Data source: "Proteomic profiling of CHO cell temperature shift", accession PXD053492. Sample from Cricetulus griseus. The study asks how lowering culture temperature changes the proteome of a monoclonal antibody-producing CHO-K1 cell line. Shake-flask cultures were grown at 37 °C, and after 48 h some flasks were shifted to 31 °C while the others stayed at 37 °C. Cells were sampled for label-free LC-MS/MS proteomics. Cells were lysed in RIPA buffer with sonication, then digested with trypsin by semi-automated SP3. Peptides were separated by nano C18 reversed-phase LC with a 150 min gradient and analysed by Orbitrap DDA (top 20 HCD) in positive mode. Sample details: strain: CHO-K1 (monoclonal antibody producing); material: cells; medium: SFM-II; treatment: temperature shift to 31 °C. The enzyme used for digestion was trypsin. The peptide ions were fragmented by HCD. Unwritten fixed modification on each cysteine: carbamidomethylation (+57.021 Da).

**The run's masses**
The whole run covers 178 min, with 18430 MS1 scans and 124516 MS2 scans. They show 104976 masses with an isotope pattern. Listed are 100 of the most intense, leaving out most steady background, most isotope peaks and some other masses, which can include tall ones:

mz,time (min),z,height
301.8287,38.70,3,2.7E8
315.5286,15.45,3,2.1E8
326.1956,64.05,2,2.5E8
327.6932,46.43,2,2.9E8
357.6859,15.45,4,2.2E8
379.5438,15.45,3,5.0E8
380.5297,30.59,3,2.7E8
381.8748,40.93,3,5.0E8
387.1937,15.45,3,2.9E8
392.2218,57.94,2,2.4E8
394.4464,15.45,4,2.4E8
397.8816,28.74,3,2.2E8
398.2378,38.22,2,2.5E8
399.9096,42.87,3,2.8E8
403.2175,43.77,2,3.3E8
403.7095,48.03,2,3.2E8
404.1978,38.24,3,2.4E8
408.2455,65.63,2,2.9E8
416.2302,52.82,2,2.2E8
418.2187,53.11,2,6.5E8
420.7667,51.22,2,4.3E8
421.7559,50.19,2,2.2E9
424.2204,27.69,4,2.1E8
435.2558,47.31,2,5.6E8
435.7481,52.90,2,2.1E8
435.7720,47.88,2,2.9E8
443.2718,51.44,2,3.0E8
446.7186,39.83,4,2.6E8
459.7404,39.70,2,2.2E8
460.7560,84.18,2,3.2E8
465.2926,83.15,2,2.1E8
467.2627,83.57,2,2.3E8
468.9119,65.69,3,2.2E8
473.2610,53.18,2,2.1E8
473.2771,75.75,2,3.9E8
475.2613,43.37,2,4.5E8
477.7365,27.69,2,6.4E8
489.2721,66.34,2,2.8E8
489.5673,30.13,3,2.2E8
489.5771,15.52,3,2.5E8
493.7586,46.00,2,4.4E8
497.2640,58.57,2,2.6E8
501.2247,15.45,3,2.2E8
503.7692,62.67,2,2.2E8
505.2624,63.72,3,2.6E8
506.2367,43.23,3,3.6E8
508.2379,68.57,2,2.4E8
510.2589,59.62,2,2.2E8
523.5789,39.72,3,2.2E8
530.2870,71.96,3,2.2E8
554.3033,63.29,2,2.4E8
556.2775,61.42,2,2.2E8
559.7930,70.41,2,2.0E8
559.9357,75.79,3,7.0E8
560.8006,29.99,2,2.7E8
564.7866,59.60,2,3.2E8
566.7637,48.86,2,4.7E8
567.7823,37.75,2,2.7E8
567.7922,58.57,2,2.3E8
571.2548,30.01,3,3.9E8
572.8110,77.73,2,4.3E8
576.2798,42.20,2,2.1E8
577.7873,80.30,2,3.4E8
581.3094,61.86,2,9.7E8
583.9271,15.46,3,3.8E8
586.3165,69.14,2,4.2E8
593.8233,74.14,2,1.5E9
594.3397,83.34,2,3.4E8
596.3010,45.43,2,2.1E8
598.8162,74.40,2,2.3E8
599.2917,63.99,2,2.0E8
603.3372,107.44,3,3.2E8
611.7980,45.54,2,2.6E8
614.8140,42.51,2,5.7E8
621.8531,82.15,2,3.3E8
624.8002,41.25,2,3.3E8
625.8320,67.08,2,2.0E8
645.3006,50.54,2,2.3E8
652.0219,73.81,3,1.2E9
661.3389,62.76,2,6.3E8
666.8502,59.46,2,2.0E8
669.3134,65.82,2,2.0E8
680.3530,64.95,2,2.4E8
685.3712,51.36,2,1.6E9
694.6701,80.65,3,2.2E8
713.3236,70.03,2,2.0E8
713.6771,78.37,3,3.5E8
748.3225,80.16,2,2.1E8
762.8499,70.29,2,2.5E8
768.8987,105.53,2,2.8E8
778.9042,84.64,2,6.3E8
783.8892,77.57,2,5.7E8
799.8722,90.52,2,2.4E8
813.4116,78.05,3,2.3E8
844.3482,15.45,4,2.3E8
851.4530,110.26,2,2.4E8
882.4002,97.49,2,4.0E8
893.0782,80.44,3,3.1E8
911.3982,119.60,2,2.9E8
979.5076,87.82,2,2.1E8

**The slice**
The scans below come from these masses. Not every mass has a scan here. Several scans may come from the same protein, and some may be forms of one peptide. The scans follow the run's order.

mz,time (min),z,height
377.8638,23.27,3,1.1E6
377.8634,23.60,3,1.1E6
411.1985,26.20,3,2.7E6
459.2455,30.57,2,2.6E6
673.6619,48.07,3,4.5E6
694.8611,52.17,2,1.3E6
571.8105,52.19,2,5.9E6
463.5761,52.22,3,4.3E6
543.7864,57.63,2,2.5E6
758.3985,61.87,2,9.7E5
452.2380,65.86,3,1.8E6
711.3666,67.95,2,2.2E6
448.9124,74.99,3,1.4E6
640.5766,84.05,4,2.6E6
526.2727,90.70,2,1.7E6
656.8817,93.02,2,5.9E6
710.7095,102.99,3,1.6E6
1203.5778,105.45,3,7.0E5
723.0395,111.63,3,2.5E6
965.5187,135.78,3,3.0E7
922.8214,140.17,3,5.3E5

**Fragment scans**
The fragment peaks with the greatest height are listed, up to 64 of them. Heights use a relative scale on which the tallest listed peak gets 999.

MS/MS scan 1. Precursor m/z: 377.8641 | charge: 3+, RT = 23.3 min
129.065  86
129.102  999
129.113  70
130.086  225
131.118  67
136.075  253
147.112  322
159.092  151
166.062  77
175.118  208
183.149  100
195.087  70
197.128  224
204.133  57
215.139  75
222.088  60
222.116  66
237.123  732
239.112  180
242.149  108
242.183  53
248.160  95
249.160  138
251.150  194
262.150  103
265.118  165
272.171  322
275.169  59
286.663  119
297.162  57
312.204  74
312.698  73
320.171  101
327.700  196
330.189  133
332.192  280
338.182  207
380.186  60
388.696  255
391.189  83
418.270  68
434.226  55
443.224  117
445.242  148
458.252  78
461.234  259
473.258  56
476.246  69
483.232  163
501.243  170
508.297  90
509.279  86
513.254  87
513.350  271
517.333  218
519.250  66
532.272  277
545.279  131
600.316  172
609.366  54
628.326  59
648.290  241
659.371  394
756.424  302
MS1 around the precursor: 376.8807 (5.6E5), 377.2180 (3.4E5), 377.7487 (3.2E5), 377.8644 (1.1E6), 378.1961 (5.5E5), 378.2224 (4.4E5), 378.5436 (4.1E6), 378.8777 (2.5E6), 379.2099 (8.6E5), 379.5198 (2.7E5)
ID: LHSYVAEGGAK - 99%
Source protein: Aldehyde dehydrogenase family 16 member A1 (Aldh16a1, G3I000)
Annotation: 147.112 y1; 275.169 y3; 332.192 y4; 461.234 y5; 532.272 y6; 251.150 b2; 338.182 b3; 501.243 b4; 600.316 b5; 129.102 y1-H2O; 130.086 y1-NH3; 443.224 y5-H2O; 222.116 y5-H2O^2; 388.696 y8-H2O^2; 320.171 b3-H2O; 483.232 b4-H2O; 136.075 immonium Y

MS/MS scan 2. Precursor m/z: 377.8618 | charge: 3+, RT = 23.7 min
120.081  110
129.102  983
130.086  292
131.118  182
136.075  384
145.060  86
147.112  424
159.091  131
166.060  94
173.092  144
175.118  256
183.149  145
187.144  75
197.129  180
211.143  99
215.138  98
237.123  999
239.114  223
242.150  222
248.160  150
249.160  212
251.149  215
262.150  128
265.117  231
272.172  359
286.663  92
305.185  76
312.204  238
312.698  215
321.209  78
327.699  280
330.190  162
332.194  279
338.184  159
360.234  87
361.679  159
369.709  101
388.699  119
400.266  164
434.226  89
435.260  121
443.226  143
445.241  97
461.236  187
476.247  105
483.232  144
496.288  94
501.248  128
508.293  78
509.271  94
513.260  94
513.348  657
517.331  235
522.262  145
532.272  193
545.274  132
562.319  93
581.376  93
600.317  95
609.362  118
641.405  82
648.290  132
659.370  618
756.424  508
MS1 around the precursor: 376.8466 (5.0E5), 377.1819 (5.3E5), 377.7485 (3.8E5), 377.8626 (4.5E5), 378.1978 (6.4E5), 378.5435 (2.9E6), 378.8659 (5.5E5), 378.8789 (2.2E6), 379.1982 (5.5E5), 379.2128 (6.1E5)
Same precursor as scan 1 and at about the same time. The peaks in common include that scan's b2, b3, b4, b5, y1, y4, y5 and y6.
ID: LHSYVAEGGAK - 99%
Source protein: Aldehyde dehydrogenase family 16 member A1 (Aldh16a1, G3I000)
Annotation: 147.112 y1; 332.194 y4; 461.236 y5; 532.272 y6; 251.149 b2; 338.184 b3; 501.248 b4; 600.317 b5; 129.102 y1-H2O; 130.086 y1-NH3; 443.226 y5-H2O; 388.699 y8-H2O^2; 483.232 b4-H2O; 136.075 immonium Y
Looks chimeric with: TYIPPKGETK (3+), giving 248.160 y2; 265.117 b2; 434.226 y4; 562.319 y5; 659.370 y6; 756.424 y7

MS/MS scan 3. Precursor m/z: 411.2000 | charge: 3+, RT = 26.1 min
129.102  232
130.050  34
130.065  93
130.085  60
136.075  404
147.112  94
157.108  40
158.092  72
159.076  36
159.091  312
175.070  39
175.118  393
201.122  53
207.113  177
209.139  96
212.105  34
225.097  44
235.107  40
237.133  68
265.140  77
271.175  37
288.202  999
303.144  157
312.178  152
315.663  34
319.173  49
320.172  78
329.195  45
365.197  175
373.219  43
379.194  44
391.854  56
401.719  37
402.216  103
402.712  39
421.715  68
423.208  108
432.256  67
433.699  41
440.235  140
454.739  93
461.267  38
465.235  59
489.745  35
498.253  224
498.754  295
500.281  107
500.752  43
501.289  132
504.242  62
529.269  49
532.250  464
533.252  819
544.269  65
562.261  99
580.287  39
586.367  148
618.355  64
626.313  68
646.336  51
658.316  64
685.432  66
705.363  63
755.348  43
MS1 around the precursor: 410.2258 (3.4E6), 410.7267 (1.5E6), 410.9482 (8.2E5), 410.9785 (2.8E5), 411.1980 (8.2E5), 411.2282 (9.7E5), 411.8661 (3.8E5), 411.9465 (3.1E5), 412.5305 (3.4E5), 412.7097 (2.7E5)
ID: GSSASHCILSGR - 90%
Source protein: Complement component receptor 1-like protein (Cr1l, A0A9J7G080)
Annotation: 175.118 y1; 319.173 y3; 432.256 y4; 705.363 y6; 421.715 y7^2; 465.235 y8^2; 500.752 y9^2; 544.269 y10^2; 157.108 y1-H2O; 158.092 y1-NH3
Looks chimeric with: RKEDEVEEWQHR (4+), giving 312.178 y2; 440.235 y3; 529.269 b4; 626.313 y4; 658.316 b5

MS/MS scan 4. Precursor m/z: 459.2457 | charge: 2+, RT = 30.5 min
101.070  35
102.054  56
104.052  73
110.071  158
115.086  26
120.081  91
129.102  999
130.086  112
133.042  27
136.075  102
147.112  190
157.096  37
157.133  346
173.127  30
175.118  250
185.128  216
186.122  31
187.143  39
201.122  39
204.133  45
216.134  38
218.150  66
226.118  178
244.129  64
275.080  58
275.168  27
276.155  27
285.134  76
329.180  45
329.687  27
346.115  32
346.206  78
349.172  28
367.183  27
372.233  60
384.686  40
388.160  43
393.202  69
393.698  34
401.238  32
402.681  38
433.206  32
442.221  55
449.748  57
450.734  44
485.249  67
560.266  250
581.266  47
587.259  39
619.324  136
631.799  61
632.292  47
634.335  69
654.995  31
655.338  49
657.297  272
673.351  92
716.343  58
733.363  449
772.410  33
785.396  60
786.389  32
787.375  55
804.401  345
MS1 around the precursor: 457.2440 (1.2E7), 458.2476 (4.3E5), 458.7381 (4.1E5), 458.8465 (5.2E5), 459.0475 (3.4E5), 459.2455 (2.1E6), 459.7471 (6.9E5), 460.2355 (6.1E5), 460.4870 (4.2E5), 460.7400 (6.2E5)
ID: LANCLQAK - 99%
Source protein: Aldehyde dehydrogenase family 16 member A1 (Aldh16a1, G3I000)
Annotation: 147.112 y1; 218.150 y2; 346.206 y3; 619.324 y5; 733.363 y6; 367.183 y6^2; 804.401 y7; 185.128 b2; 129.102 y1-H2O; 130.086 y1-NH3; 201.122 y2-NH3; 329.180 y3-NH3; 716.343 y6-NH3; 787.375 y7-NH3; 157.133 a2; 450.734 prec-NH3^2; 346.115 int. ANC; 101.070 immonium Q; 133.042 immonium C(cam)

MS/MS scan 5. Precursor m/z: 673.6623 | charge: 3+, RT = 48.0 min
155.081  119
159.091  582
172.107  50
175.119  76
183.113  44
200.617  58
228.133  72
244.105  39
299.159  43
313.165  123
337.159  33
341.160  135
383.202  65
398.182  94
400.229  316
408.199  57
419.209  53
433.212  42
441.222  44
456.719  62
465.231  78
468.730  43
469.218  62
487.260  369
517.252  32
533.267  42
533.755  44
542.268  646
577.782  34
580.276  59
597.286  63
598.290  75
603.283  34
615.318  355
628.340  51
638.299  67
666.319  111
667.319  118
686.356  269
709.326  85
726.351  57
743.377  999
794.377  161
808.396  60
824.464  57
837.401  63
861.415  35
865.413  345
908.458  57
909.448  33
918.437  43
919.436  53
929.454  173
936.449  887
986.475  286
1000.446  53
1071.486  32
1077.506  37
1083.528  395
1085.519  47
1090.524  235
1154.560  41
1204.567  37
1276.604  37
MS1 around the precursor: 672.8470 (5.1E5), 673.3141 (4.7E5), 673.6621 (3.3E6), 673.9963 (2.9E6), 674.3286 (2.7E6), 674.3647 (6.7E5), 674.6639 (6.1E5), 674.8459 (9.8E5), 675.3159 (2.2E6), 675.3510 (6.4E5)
ID: GAVETAHQAAPGWGAQSPGAR - 99%
Source protein: Aldehyde dehydrogenase family 16 member A1 (Aldh16a1, G3I000)
Annotation: 175.119 y1; 400.229 y4; 200.617 y4^2; 487.260 y5; 615.318 y6; 686.356 y7; 743.377 y8; 929.454 y9; 465.231 y9^2; 986.475 y10; 1083.528 y11; 542.268 y11^2; 1154.560 y12; 577.782 y12^2; 228.133 b3; 666.319 b7; 794.377 b8; 865.413 b9; 433.212 b9^2; 936.449 b10; 468.730 b10^2; 517.252 b11^2; 1090.524 b12; 1276.604 b13; 667.319 b14^2; 383.202 y4-NH3; 598.290 y6-NH3; 299.159 y6-H2O^2; 726.351 y8-NH3; 456.719 y9-NH3^2; 533.267 y11-H2O^2; 533.755 y11-NH3^2; 918.437 b10-H2O; 908.458 a10; 155.081 int. PG; 244.105 int. GW; 337.159 int. AHQ; 341.160 int. PGW; 398.182 int. PGWG; 408.199 int. AHQA; 469.218 int. PGWGA; 159.091 immonium W

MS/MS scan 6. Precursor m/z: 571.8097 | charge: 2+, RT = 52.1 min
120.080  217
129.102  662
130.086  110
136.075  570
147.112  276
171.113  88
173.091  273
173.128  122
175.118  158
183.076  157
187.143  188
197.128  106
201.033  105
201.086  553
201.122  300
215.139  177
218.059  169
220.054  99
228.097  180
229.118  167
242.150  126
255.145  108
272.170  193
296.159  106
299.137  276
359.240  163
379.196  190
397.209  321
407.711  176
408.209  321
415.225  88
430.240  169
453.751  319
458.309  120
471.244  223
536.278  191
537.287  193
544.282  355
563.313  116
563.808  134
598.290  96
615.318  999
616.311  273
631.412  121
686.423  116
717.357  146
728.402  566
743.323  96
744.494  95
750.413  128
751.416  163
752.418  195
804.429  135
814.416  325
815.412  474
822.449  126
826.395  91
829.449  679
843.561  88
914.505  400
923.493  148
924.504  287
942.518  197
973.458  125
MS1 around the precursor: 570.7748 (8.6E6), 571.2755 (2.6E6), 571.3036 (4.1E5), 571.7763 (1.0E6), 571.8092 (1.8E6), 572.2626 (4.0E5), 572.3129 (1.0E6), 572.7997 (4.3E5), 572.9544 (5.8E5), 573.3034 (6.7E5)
ID: EALTLANGTPR - 99%
Source protein: Aldehyde dehydrogenase family 16 member A1 (Aldh16a1, G3I000)
Annotation: 175.118 y1; 272.170 y2; 430.240 y4; 544.282 y5; 615.318 y6; 728.402 y7; 829.449 y8; 201.086 b2; 255.145 y2-NH3; 598.290 y6-NH3; 183.076 b2-H2O; 296.159 b3-H2O; 397.209 b4-H2O; 173.091 a2

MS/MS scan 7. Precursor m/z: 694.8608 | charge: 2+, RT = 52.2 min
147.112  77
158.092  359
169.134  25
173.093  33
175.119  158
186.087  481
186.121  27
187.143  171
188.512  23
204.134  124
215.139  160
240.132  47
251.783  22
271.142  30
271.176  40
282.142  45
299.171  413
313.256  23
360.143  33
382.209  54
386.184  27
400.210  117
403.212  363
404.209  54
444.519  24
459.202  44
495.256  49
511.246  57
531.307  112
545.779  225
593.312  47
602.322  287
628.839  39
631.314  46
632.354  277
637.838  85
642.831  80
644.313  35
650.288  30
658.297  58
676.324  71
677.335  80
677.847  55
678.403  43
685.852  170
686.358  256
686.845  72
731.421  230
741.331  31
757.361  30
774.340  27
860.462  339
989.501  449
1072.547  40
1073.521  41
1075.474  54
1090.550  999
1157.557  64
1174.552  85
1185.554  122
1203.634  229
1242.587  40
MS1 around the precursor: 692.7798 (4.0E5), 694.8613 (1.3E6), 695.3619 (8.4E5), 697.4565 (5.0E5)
ID: NALTEEVTKPMR - 99%
Source protein: Dehydrogenase/reductase 7 (LOC100752553, G3IAP8)
Annotation: 175.119 y1; 403.212 y3; 531.307 y4; 632.354 y5; 731.421 y6; 860.462 y7; 989.501 y8; 495.256 y8^2; 1090.550 y9; 545.779 y9^2; 1203.634 y10; 602.322 y10^2; 637.838 y11^2; 186.087 b2; 299.171 b3; 658.297 b6; 757.361 b7; 386.184 y3-NH3; 1072.547 y9-H2O; 1073.521 y9-NH3; 593.312 y10-H2O^2; 628.839 y11-H2O^2; 282.142 b3-NH3; 382.209 b4-H2O; 511.246 b5-H2O; 158.092 a2; 271.176 a3; 685.852 prec-H2O^2; 187.143 int. LT-CO; 215.139 int. LT; 686.358 prec-H2O^2 13C

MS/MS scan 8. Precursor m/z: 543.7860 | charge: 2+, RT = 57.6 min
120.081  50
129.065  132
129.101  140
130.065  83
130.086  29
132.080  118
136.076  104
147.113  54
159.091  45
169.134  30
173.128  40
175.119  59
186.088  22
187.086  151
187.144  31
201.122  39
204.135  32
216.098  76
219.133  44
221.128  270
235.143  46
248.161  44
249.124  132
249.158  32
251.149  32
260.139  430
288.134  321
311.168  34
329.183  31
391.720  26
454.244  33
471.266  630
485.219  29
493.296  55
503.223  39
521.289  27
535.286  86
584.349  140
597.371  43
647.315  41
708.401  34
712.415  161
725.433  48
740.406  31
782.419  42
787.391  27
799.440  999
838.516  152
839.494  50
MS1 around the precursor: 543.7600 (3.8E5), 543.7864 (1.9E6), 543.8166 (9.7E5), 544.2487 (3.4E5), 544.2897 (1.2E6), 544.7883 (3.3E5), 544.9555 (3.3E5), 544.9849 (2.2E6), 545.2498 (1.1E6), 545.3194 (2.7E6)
ID: TWSQLPGAAR - 99%
Source protein: Aldehyde dehydrogenase family 16 member A1 (Aldh16a1, G3I000)
Annotation: 175.119 y1; 471.266 y5; 584.349 y6; 712.415 y7; 799.440 y8; 288.134 b2; 503.223 b4; 454.244 y5-NH3; 782.419 y8-NH3; 260.139 a2; 129.065 int. GA; 216.098 int. SQ; 311.168 int. SQL-H2O; 329.183 int. SQL; 159.091 immonium W

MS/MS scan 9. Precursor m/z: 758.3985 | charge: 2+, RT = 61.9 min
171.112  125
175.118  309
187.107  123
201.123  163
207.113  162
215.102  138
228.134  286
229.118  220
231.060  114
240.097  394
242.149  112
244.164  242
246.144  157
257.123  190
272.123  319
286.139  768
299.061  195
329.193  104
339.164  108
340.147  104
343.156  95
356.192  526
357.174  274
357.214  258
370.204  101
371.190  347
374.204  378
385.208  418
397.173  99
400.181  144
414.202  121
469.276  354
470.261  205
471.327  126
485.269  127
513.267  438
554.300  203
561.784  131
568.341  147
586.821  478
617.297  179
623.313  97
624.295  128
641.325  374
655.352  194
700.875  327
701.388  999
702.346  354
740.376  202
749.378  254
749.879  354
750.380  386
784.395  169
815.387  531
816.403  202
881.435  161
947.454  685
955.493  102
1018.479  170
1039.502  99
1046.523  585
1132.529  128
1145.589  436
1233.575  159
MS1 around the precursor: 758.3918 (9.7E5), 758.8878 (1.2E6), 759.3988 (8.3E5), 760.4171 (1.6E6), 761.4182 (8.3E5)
ID: AAEVVVYETPQPGR - 90%
Source protein: Taperin (A0A8C2QGA0)
Annotation: 175.118 y1; 329.193 y3; 554.300 y5; 655.352 y6; 784.395 y7; 947.454 y8; 1046.523 y9; 1145.589 y10; 272.123 b3; 371.190 b4; 470.261 b5; 749.378 prec-H2O^2; 749.879 prec-NH3^2; 750.380 prec-NH3^2 13C

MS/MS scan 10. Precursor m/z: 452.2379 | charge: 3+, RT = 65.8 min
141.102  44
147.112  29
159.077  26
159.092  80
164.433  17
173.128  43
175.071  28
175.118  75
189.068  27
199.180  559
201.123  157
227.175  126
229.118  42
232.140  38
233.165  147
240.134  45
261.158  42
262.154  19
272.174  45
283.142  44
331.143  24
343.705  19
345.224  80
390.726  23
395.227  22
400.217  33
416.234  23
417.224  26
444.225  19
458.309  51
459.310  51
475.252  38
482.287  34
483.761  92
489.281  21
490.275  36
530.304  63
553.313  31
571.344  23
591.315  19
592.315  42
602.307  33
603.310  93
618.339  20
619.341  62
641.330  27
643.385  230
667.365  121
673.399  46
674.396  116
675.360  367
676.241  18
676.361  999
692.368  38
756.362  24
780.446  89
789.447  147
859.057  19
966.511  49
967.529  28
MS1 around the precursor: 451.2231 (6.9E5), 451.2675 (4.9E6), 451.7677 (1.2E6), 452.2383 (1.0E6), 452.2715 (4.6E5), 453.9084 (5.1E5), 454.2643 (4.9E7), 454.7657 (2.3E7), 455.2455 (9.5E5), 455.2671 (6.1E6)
ID: MGTVWINAHGLR - 99%
Source protein: Aldehyde dehydrogenase family 16 member A1 (Aldh16a1, G3I000)
Annotation: 175.118 y1; 345.224 y3; 482.287 y4; 553.313 y5; 667.365 y6; 780.446 y7; 390.726 y7^2; 966.511 y8; 483.761 y8^2; 189.068 b2; 475.252 y8-NH3^2; 159.092 immonium W

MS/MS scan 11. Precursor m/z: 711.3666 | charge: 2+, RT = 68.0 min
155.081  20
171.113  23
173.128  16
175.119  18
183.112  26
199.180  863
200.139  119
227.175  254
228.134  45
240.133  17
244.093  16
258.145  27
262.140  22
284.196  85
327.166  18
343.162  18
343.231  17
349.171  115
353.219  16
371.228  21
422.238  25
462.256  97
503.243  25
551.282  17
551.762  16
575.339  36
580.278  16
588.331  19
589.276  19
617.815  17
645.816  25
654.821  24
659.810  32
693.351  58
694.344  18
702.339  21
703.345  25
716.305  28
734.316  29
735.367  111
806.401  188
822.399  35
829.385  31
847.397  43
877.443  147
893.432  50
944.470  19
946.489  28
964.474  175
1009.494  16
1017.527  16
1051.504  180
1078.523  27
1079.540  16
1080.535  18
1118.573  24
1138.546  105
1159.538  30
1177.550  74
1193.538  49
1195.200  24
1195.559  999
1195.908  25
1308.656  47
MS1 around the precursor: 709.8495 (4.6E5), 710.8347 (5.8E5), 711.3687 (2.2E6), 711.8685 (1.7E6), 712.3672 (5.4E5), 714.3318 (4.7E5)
ID: LIGSSSAACIISDK - 99%
Source protein: Complement component receptor 1-like protein (Cr1l, A0A9J7G080)
Annotation: 262.140 y2; 349.171 y3; 462.256 y4; 575.339 y5; 735.367 y6; 806.401 y7; 877.443 y8; 964.474 y9; 1051.504 y10; 1138.546 y11; 1195.559 y12; 1308.656 y13; 654.821 y13^2; 227.175 b2; 284.196 b3; 371.228 b4; 847.397 b9; 1177.550 y12-H2O; 589.276 y12-H2O^2; 645.816 y13-H2O^2; 353.219 b4-H2O; 829.385 b9-H2O; 199.180 a2; 343.231 a4; 171.113 int. IG; 240.133 int. IGS-H2O; 258.145 int. IGS

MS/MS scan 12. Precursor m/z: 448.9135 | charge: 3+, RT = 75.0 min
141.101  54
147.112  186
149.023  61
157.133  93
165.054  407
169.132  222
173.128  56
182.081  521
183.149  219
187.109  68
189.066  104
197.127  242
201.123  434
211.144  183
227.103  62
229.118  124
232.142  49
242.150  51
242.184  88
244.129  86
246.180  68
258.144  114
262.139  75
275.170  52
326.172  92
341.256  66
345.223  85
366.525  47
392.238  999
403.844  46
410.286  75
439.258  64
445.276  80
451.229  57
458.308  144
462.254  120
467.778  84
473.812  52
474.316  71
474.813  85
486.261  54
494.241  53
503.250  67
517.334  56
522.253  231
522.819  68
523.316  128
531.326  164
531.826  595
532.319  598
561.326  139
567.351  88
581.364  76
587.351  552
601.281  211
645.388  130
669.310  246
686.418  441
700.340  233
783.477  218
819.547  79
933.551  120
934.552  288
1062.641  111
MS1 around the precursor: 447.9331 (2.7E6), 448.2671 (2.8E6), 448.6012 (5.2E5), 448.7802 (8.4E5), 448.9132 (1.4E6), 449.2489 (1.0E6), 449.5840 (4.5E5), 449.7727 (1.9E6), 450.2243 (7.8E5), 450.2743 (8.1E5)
ID: KDIEDVLSGIQK - 99%
Source protein: Calcium uptake protein 2, mitochondrial (Micu2, A0A8C2MNG8)
Annotation: 147.112 y1; 275.170 y2; 445.276 y4; 645.388 y6; 244.129 b2; 486.261 b4; 601.281 b5; 700.340 b6; 258.144 y2-NH3; 227.103 b2-NH3

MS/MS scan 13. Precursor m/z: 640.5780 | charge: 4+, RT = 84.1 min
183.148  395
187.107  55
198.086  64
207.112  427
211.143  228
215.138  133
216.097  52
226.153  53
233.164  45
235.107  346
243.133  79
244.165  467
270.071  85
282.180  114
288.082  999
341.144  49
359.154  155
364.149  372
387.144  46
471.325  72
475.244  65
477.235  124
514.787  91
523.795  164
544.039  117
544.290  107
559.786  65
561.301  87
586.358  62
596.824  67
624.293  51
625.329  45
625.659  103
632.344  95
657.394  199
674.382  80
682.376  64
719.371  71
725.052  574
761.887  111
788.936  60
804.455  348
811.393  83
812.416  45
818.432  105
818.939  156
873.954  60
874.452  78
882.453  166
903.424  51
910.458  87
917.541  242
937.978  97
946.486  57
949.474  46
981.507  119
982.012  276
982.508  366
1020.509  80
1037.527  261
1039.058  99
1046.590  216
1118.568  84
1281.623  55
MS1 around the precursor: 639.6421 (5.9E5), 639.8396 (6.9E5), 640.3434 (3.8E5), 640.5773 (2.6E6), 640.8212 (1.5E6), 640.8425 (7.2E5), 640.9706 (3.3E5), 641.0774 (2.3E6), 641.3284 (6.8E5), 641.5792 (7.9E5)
ID: DGDVPLAQQLLQYHAVQAHAQEK - 99%
Source protein: Aldehyde dehydrogenase family 16 member A1 (Aldh16a1, G3I000)
Annotation: 475.244 y4; 811.393 y7; 910.458 y8; 981.507 y9; 1118.568 y10; 559.786 y10^2; 1281.623 y11; 761.887 y13^2; 818.432 y14^2; 882.453 y15^2; 946.486 y16^2; 982.012 y17^2; 725.052 y19^3; 288.082 b3; 387.144 b4; 1037.527 b10; 719.371 b20^3; 873.954 y15-NH3^2; 937.978 y16-NH3^2; 270.071 b3-H2O; 1020.509 b10-NH3; 359.154 a4; 282.180 int. PLA; 818.939 y14^2 13C; 874.452 y15-NH3^2 13C; 982.508 y17^2 13C

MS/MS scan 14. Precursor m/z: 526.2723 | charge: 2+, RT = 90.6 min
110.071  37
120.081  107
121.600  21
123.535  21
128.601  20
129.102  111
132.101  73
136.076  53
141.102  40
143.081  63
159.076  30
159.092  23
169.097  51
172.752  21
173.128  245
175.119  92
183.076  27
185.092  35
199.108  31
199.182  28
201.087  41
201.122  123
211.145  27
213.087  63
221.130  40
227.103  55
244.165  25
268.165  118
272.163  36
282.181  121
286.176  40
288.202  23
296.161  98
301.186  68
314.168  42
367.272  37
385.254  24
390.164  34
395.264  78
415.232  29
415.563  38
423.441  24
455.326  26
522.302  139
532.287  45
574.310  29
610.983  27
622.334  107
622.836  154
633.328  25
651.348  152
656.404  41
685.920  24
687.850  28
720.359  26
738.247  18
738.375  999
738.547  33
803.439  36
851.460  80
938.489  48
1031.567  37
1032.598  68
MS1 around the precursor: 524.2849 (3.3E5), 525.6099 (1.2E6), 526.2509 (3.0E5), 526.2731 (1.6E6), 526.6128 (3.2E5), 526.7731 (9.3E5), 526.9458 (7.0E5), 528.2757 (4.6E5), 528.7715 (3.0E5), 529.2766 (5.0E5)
ID: (ac)-ASISEYALR - 99%
Source protein: Small ribosomal subunit protein mS33 (Mrps33, G3HGK4)
Annotation: 175.119 y1; 288.202 y2; 522.302 y4; 651.348 y5; 738.375 y6; 851.460 y7; 938.489 y8; 201.087 b2; 314.168 b3; 633.328 y5-H2O; 720.359 y6-H2O; 183.076 b2-H2O; 296.161 b3-H2O; 286.176 a3; 173.128 int. SI-CO; 201.122 int. SI; 136.076 immonium Y

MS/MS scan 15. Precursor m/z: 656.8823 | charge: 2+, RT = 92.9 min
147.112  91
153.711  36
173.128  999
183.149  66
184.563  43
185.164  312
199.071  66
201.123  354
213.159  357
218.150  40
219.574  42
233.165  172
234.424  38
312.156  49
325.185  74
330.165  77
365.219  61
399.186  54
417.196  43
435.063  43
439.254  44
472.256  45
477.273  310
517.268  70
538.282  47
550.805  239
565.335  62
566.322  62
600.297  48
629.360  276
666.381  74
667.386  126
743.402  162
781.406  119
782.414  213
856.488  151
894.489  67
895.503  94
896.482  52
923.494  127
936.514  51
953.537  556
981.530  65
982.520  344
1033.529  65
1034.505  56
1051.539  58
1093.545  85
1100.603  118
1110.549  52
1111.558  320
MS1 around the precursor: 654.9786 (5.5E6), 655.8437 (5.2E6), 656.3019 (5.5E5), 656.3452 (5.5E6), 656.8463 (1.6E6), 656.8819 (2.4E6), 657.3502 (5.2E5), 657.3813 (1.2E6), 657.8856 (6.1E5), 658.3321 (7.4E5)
ID: VLFPLNPQLGSK - 99%
Source protein: Complement component receptor 1-like protein (Cr1l, A0A9J7G080)
Annotation: 147.112 y1; 629.360 y6; 743.402 y7; 856.488 y8; 953.537 y9; 477.273 y9^2; 1100.603 y10; 550.805 y10^2; 213.159 b2; 936.514 y9-NH3; 667.386 b6-NH3; 185.164 a2; 325.185 int. PLN; 472.256 int. FPLN
Looks chimeric with: SLESLDTSLFAK (2+), giving 201.123 b2; 218.150 y2; 330.165 b3; 365.219 y3; 417.196 b4; 565.335 y5; 666.381 y6; 781.406 y7; 894.489 y8

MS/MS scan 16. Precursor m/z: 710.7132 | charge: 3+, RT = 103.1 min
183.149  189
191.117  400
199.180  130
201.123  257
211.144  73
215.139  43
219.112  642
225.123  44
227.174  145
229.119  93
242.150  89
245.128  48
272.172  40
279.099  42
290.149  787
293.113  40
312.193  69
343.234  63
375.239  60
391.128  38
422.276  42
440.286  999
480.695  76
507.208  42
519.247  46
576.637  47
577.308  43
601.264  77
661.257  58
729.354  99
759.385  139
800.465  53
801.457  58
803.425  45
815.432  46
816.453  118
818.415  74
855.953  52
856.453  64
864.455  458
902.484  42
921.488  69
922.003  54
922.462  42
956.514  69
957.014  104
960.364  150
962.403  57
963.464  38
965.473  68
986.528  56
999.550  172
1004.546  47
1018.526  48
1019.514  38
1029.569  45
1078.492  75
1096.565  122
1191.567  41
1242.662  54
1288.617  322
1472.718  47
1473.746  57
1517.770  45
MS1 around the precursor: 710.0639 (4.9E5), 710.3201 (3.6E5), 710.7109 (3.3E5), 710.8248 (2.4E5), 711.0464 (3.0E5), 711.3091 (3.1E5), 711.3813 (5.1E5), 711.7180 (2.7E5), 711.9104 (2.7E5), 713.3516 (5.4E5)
ID: AFALPISGMDKPVFTDPPVK - 99%
Source protein: Peptidyl-prolyl cis-trans isomerase (Pin4, A0A061HZ94)
Annotation: 343.234 y3; 440.286 y4; 803.425 y7; 999.550 y9; 1242.662 y11; 1517.770 y14; 759.385 y14^2; 864.455 y16^2; 956.514 y18^2; 219.112 b2; 290.149 b3; 422.276 y4-H2O; 191.117 a2; 183.149 int. LP-CO; 201.123 int. IS; 211.144 int. LP; 391.128 int. SGMD; 601.264 int. PISGMD; 957.014 y18^2 13C

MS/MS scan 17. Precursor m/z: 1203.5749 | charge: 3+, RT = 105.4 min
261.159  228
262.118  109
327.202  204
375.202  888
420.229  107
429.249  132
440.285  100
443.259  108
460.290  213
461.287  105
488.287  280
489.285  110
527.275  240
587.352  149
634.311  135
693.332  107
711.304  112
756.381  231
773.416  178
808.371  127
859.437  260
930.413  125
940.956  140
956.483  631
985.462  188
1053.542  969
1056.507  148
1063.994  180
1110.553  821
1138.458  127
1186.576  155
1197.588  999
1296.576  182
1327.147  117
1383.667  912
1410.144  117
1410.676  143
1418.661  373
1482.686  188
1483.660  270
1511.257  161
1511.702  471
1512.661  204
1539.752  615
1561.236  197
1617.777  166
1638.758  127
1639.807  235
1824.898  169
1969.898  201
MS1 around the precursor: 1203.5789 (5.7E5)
ID: LFNLVGEPSIHCTSNDGQ(deam)VGVWSGPPPQCIDVK - 25%; LFNLVGEPSIHCTSN(deam)DGQVGVWSGPPPQCIDVK - 15%; another sequence or form - 60%
Positional isomers that this scan does not fully resolve.
Source protein: Complement component receptor 1-like protein (Cr1l, A0A9J7G080), if the peptide is right
Annotation for the leading candidate: 634.311 y5; 859.437 y7; 956.483 y8; 1053.542 y9; 527.275 y9^2; 1110.553 y10; 1197.588 y11; 1383.667 y12; 1539.752 y14; 1824.898 y17; 1418.661 y26^2; 1511.702 y28^2; 1561.236 y29^2; 1617.777 y30^2; 261.159 b2; 375.202 b3; 488.287 b4; 587.352 b5; 773.416 b7; 1063.994 b20^2; 1327.147 b25^2; 1410.144 y26-NH3^2; 756.381 b7-NH3; 460.290 a4; 262.118 int. FN; 327.202 int. NLV

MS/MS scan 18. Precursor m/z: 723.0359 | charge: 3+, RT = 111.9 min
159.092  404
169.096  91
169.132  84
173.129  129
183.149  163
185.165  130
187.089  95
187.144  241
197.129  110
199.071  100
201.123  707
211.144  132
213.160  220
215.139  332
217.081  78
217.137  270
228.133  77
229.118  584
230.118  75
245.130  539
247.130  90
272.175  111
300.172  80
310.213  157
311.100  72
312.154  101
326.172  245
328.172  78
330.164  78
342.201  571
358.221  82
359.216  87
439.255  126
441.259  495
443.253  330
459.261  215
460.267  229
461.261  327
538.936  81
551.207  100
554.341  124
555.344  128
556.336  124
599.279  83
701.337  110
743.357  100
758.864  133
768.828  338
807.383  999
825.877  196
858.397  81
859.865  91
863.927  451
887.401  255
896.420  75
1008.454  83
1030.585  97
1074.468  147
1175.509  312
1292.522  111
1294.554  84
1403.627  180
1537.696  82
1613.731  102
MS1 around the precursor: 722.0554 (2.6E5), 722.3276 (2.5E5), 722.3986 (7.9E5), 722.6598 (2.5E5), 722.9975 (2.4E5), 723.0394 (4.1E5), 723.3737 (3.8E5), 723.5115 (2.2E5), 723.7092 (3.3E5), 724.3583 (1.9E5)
ID: DILVLPLDLTDTDSHEAATK - 99%
Source protein: Dehydrogenase/reductase 7 (LOC100752553, G3IAP8)
Annotation: 743.357 y7; 858.397 y8; 1074.468 y10; 1175.509 y11; 1403.627 y13; 758.864 y14^2; 807.383 y15^2; 863.927 y16^2; 229.118 b2; 342.201 b3; 201.123 a2; 310.213 int. VLP; 312.154 int. DLT-H2O; 326.172 int. PLD; 330.164 int. DLT; 439.255 int. LPLD

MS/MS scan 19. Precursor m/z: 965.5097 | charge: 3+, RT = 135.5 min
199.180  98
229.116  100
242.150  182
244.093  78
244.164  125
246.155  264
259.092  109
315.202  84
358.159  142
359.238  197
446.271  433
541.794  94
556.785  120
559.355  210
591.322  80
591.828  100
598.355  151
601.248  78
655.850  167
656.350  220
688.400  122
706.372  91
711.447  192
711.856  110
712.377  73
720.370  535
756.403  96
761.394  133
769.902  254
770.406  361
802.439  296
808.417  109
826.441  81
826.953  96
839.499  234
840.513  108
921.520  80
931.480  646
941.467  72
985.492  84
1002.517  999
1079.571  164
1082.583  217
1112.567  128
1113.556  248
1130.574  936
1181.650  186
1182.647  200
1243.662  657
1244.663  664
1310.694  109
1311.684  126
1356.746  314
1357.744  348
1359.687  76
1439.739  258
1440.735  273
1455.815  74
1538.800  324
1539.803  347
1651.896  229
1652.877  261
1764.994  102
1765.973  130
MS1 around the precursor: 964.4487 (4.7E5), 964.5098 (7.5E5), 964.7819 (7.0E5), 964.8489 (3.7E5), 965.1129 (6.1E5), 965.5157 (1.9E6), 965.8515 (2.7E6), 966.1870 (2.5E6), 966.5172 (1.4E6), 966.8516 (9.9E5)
ID: KLENLLQGGEVEEVIIQAENELSLAR - 90%
Source protein: NADH dehydrogenase [ubiquinone] 1 alpha subcomplex subunit 5 (Ndufa5, A0A8C2LLA0)
Annotation: 246.155 y2; 359.238 y3; 446.271 y4; 559.355 y5; 688.400 y6; 802.439 y7; 931.480 y8; 1002.517 y9; 1130.574 y10; 1243.662 y11; 1356.746 y12; 1455.815 y13; 598.355 b5; 839.499 b7; 1082.583 b10; 541.794 b10^2; 1181.650 b11; 591.322 b11^2; 1310.694 b12; 655.850 b12^2; 1439.739 b13; 720.370 b13^2; 1538.800 b14; 769.902 b14^2; 1651.896 b15; 826.441 b15^2; 985.492 y9-NH3; 1112.567 y10-H2O; 1113.556 y10-NH3; 556.785 y10-H2O^2; 711.856 b13-NH3^2; 761.394 b14-NH3^2; 229.116 int. EV; 242.150 int. LQ; 244.093 int. EN; 259.092 int. EE; 358.159 int. EVE; 591.828 b11^2 13C; 656.350 b12^2 13C; 770.406 b14^2 13C; 1182.647 b11 13C; 1244.663 y11 13C; 1357.744 y12 13C; 1440.735 b13 13C; 1539.803 b14 13C

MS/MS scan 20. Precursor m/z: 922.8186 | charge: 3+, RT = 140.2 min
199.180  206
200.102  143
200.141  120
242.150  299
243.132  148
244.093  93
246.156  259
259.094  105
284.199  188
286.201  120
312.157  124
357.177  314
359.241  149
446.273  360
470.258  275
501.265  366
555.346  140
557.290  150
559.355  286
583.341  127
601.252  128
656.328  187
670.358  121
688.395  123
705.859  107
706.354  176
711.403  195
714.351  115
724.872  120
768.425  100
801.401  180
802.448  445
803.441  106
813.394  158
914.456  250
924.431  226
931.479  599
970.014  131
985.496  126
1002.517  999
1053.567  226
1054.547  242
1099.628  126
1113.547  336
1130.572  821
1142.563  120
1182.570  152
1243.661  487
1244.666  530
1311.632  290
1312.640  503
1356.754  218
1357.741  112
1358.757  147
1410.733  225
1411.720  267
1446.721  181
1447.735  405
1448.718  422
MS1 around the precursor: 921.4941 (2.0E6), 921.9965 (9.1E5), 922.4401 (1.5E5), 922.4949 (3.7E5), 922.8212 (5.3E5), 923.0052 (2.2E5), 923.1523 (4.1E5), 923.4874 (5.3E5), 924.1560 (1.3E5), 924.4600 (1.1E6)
Relative to scan 19, the neutral mass is about 128.07 Da lighter. Shared peaks include that scan's y5, y6, y7, y8, y9, y10, y11 and y12. Shifted by that mass: that scan's b11 to 1053.567 (b10 here), b14 to 1410.733 (b13 here).
ID: LENLLQGGEVEEVIIQAENELSLAR - 99%
Source protein: NADH dehydrogenase [ubiquinone] 1 alpha subcomplex subunit 5 (Ndufa5, A0A8C2LLA0)
Annotation: 246.156 y2; 359.241 y3; 446.273 y4; 559.355 y5; 688.395 y6; 802.448 y7; 931.479 y8; 1002.517 y9; 1130.572 y10; 1243.661 y11; 1356.754 y12; 243.132 b2; 357.177 b3; 470.258 b4; 583.341 b5; 711.403 b6; 768.425 b7; 1053.567 b10; 1311.632 b12; 1410.733 b13; 914.456 y8-NH3; 985.496 y9-NH3; 1113.547 y10-NH3; 557.290 y10-NH3^2; 670.358 y12-NH3^2; 555.346 a5; 200.102 int. QA; 242.150 int. LQ; 244.093 int. EN; 259.094 int. EE; 1244.666 y11 13C

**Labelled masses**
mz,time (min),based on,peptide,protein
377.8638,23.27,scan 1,LHSYVAEGGAK,Aldh16a1
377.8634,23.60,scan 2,LHSYVAEGGAK,Aldh16a1
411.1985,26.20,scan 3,GSSASHCILSGR,Cr1l
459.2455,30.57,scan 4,LANCLQAK,Aldh16a1
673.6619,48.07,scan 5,GAVETAHQAAPGWGAQSPGAR,Aldh16a1
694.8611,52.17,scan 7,NALTEEVTKPMR,Dehydrogenase/reductase 7 (G3IAP8)
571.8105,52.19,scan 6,EALTLANGTPR,Aldh16a1
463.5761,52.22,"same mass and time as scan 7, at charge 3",NALTEEVTKPMR,Dehydrogenase/reductase 7 (G3IAP8)
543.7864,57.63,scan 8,TWSQLPGAAR,Aldh16a1
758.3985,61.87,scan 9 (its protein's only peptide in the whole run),AAEVVVYETPQPGR,Taperin (A0A8C2QGA0) (rests on one peptide)
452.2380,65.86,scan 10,MGTVWINAHGLR,Aldh16a1
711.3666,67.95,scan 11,LIGSSSAACIISDK,Cr1l
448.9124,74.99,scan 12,KDIEDVLSGIQK,Micu2
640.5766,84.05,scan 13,DGDVPLAQQLLQYHAVQAHAQEK,Aldh16a1
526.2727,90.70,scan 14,(ac)-ASISEYALR,Mrps33
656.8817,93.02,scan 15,VLFPLNPQLGSK,Cr1l
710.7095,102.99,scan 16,AFALPISGMDKPVFTDPPVK,Pin4
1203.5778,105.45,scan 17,LFNLVGEPSIHCTSNDGQ(deam)VGVWSGPPPQCIDVK (only a guess),"Cr1l, if the peptide is right"
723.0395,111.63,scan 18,DILVLPLDLTDTDSHEAATK,Dehydrogenase/reductase 7 (G3IAP8)
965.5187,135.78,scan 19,KLENLLQGGEVEEVIIQAENELSLAR,Ndufa5
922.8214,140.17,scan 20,LENLLQGGEVEEVIIQAENELSLAR,Ndufa5

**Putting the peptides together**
- Scans 1, 2, 4, 5, 6, 8, 10 and 13: 7 peptides of Aldehyde dehydrogenase family 16 member A1 (Aldh16a1, G3I000). These scans cover residues 68-75, 92-101, 136-158, 414-424, 447-458, 554-564 and 568-588 of its 802 residues.
- Scans 3, 11 and 15: 3 peptides of Complement component receptor 1-like protein (Cr1l, A0A9J7G080). These scans cover residues 137-150, 310-321 and 334-345 of its 491 residues. Scan 17 may belong here too.
- Scans 7 and 18: 2 peptides of Dehydrogenase/reductase 7 (LOC100752553, G3IAP8). These scans cover residues 104-123 and 244-255 of its 338 residues.
- Scans 19 and 20: 2 peptides of NADH dehydrogenase [ubiquinone] 1 alpha subcomplex subunit 5 (Ndufa5, A0A8C2LLA0). These scans cover residues 67-92 of its 116 residues.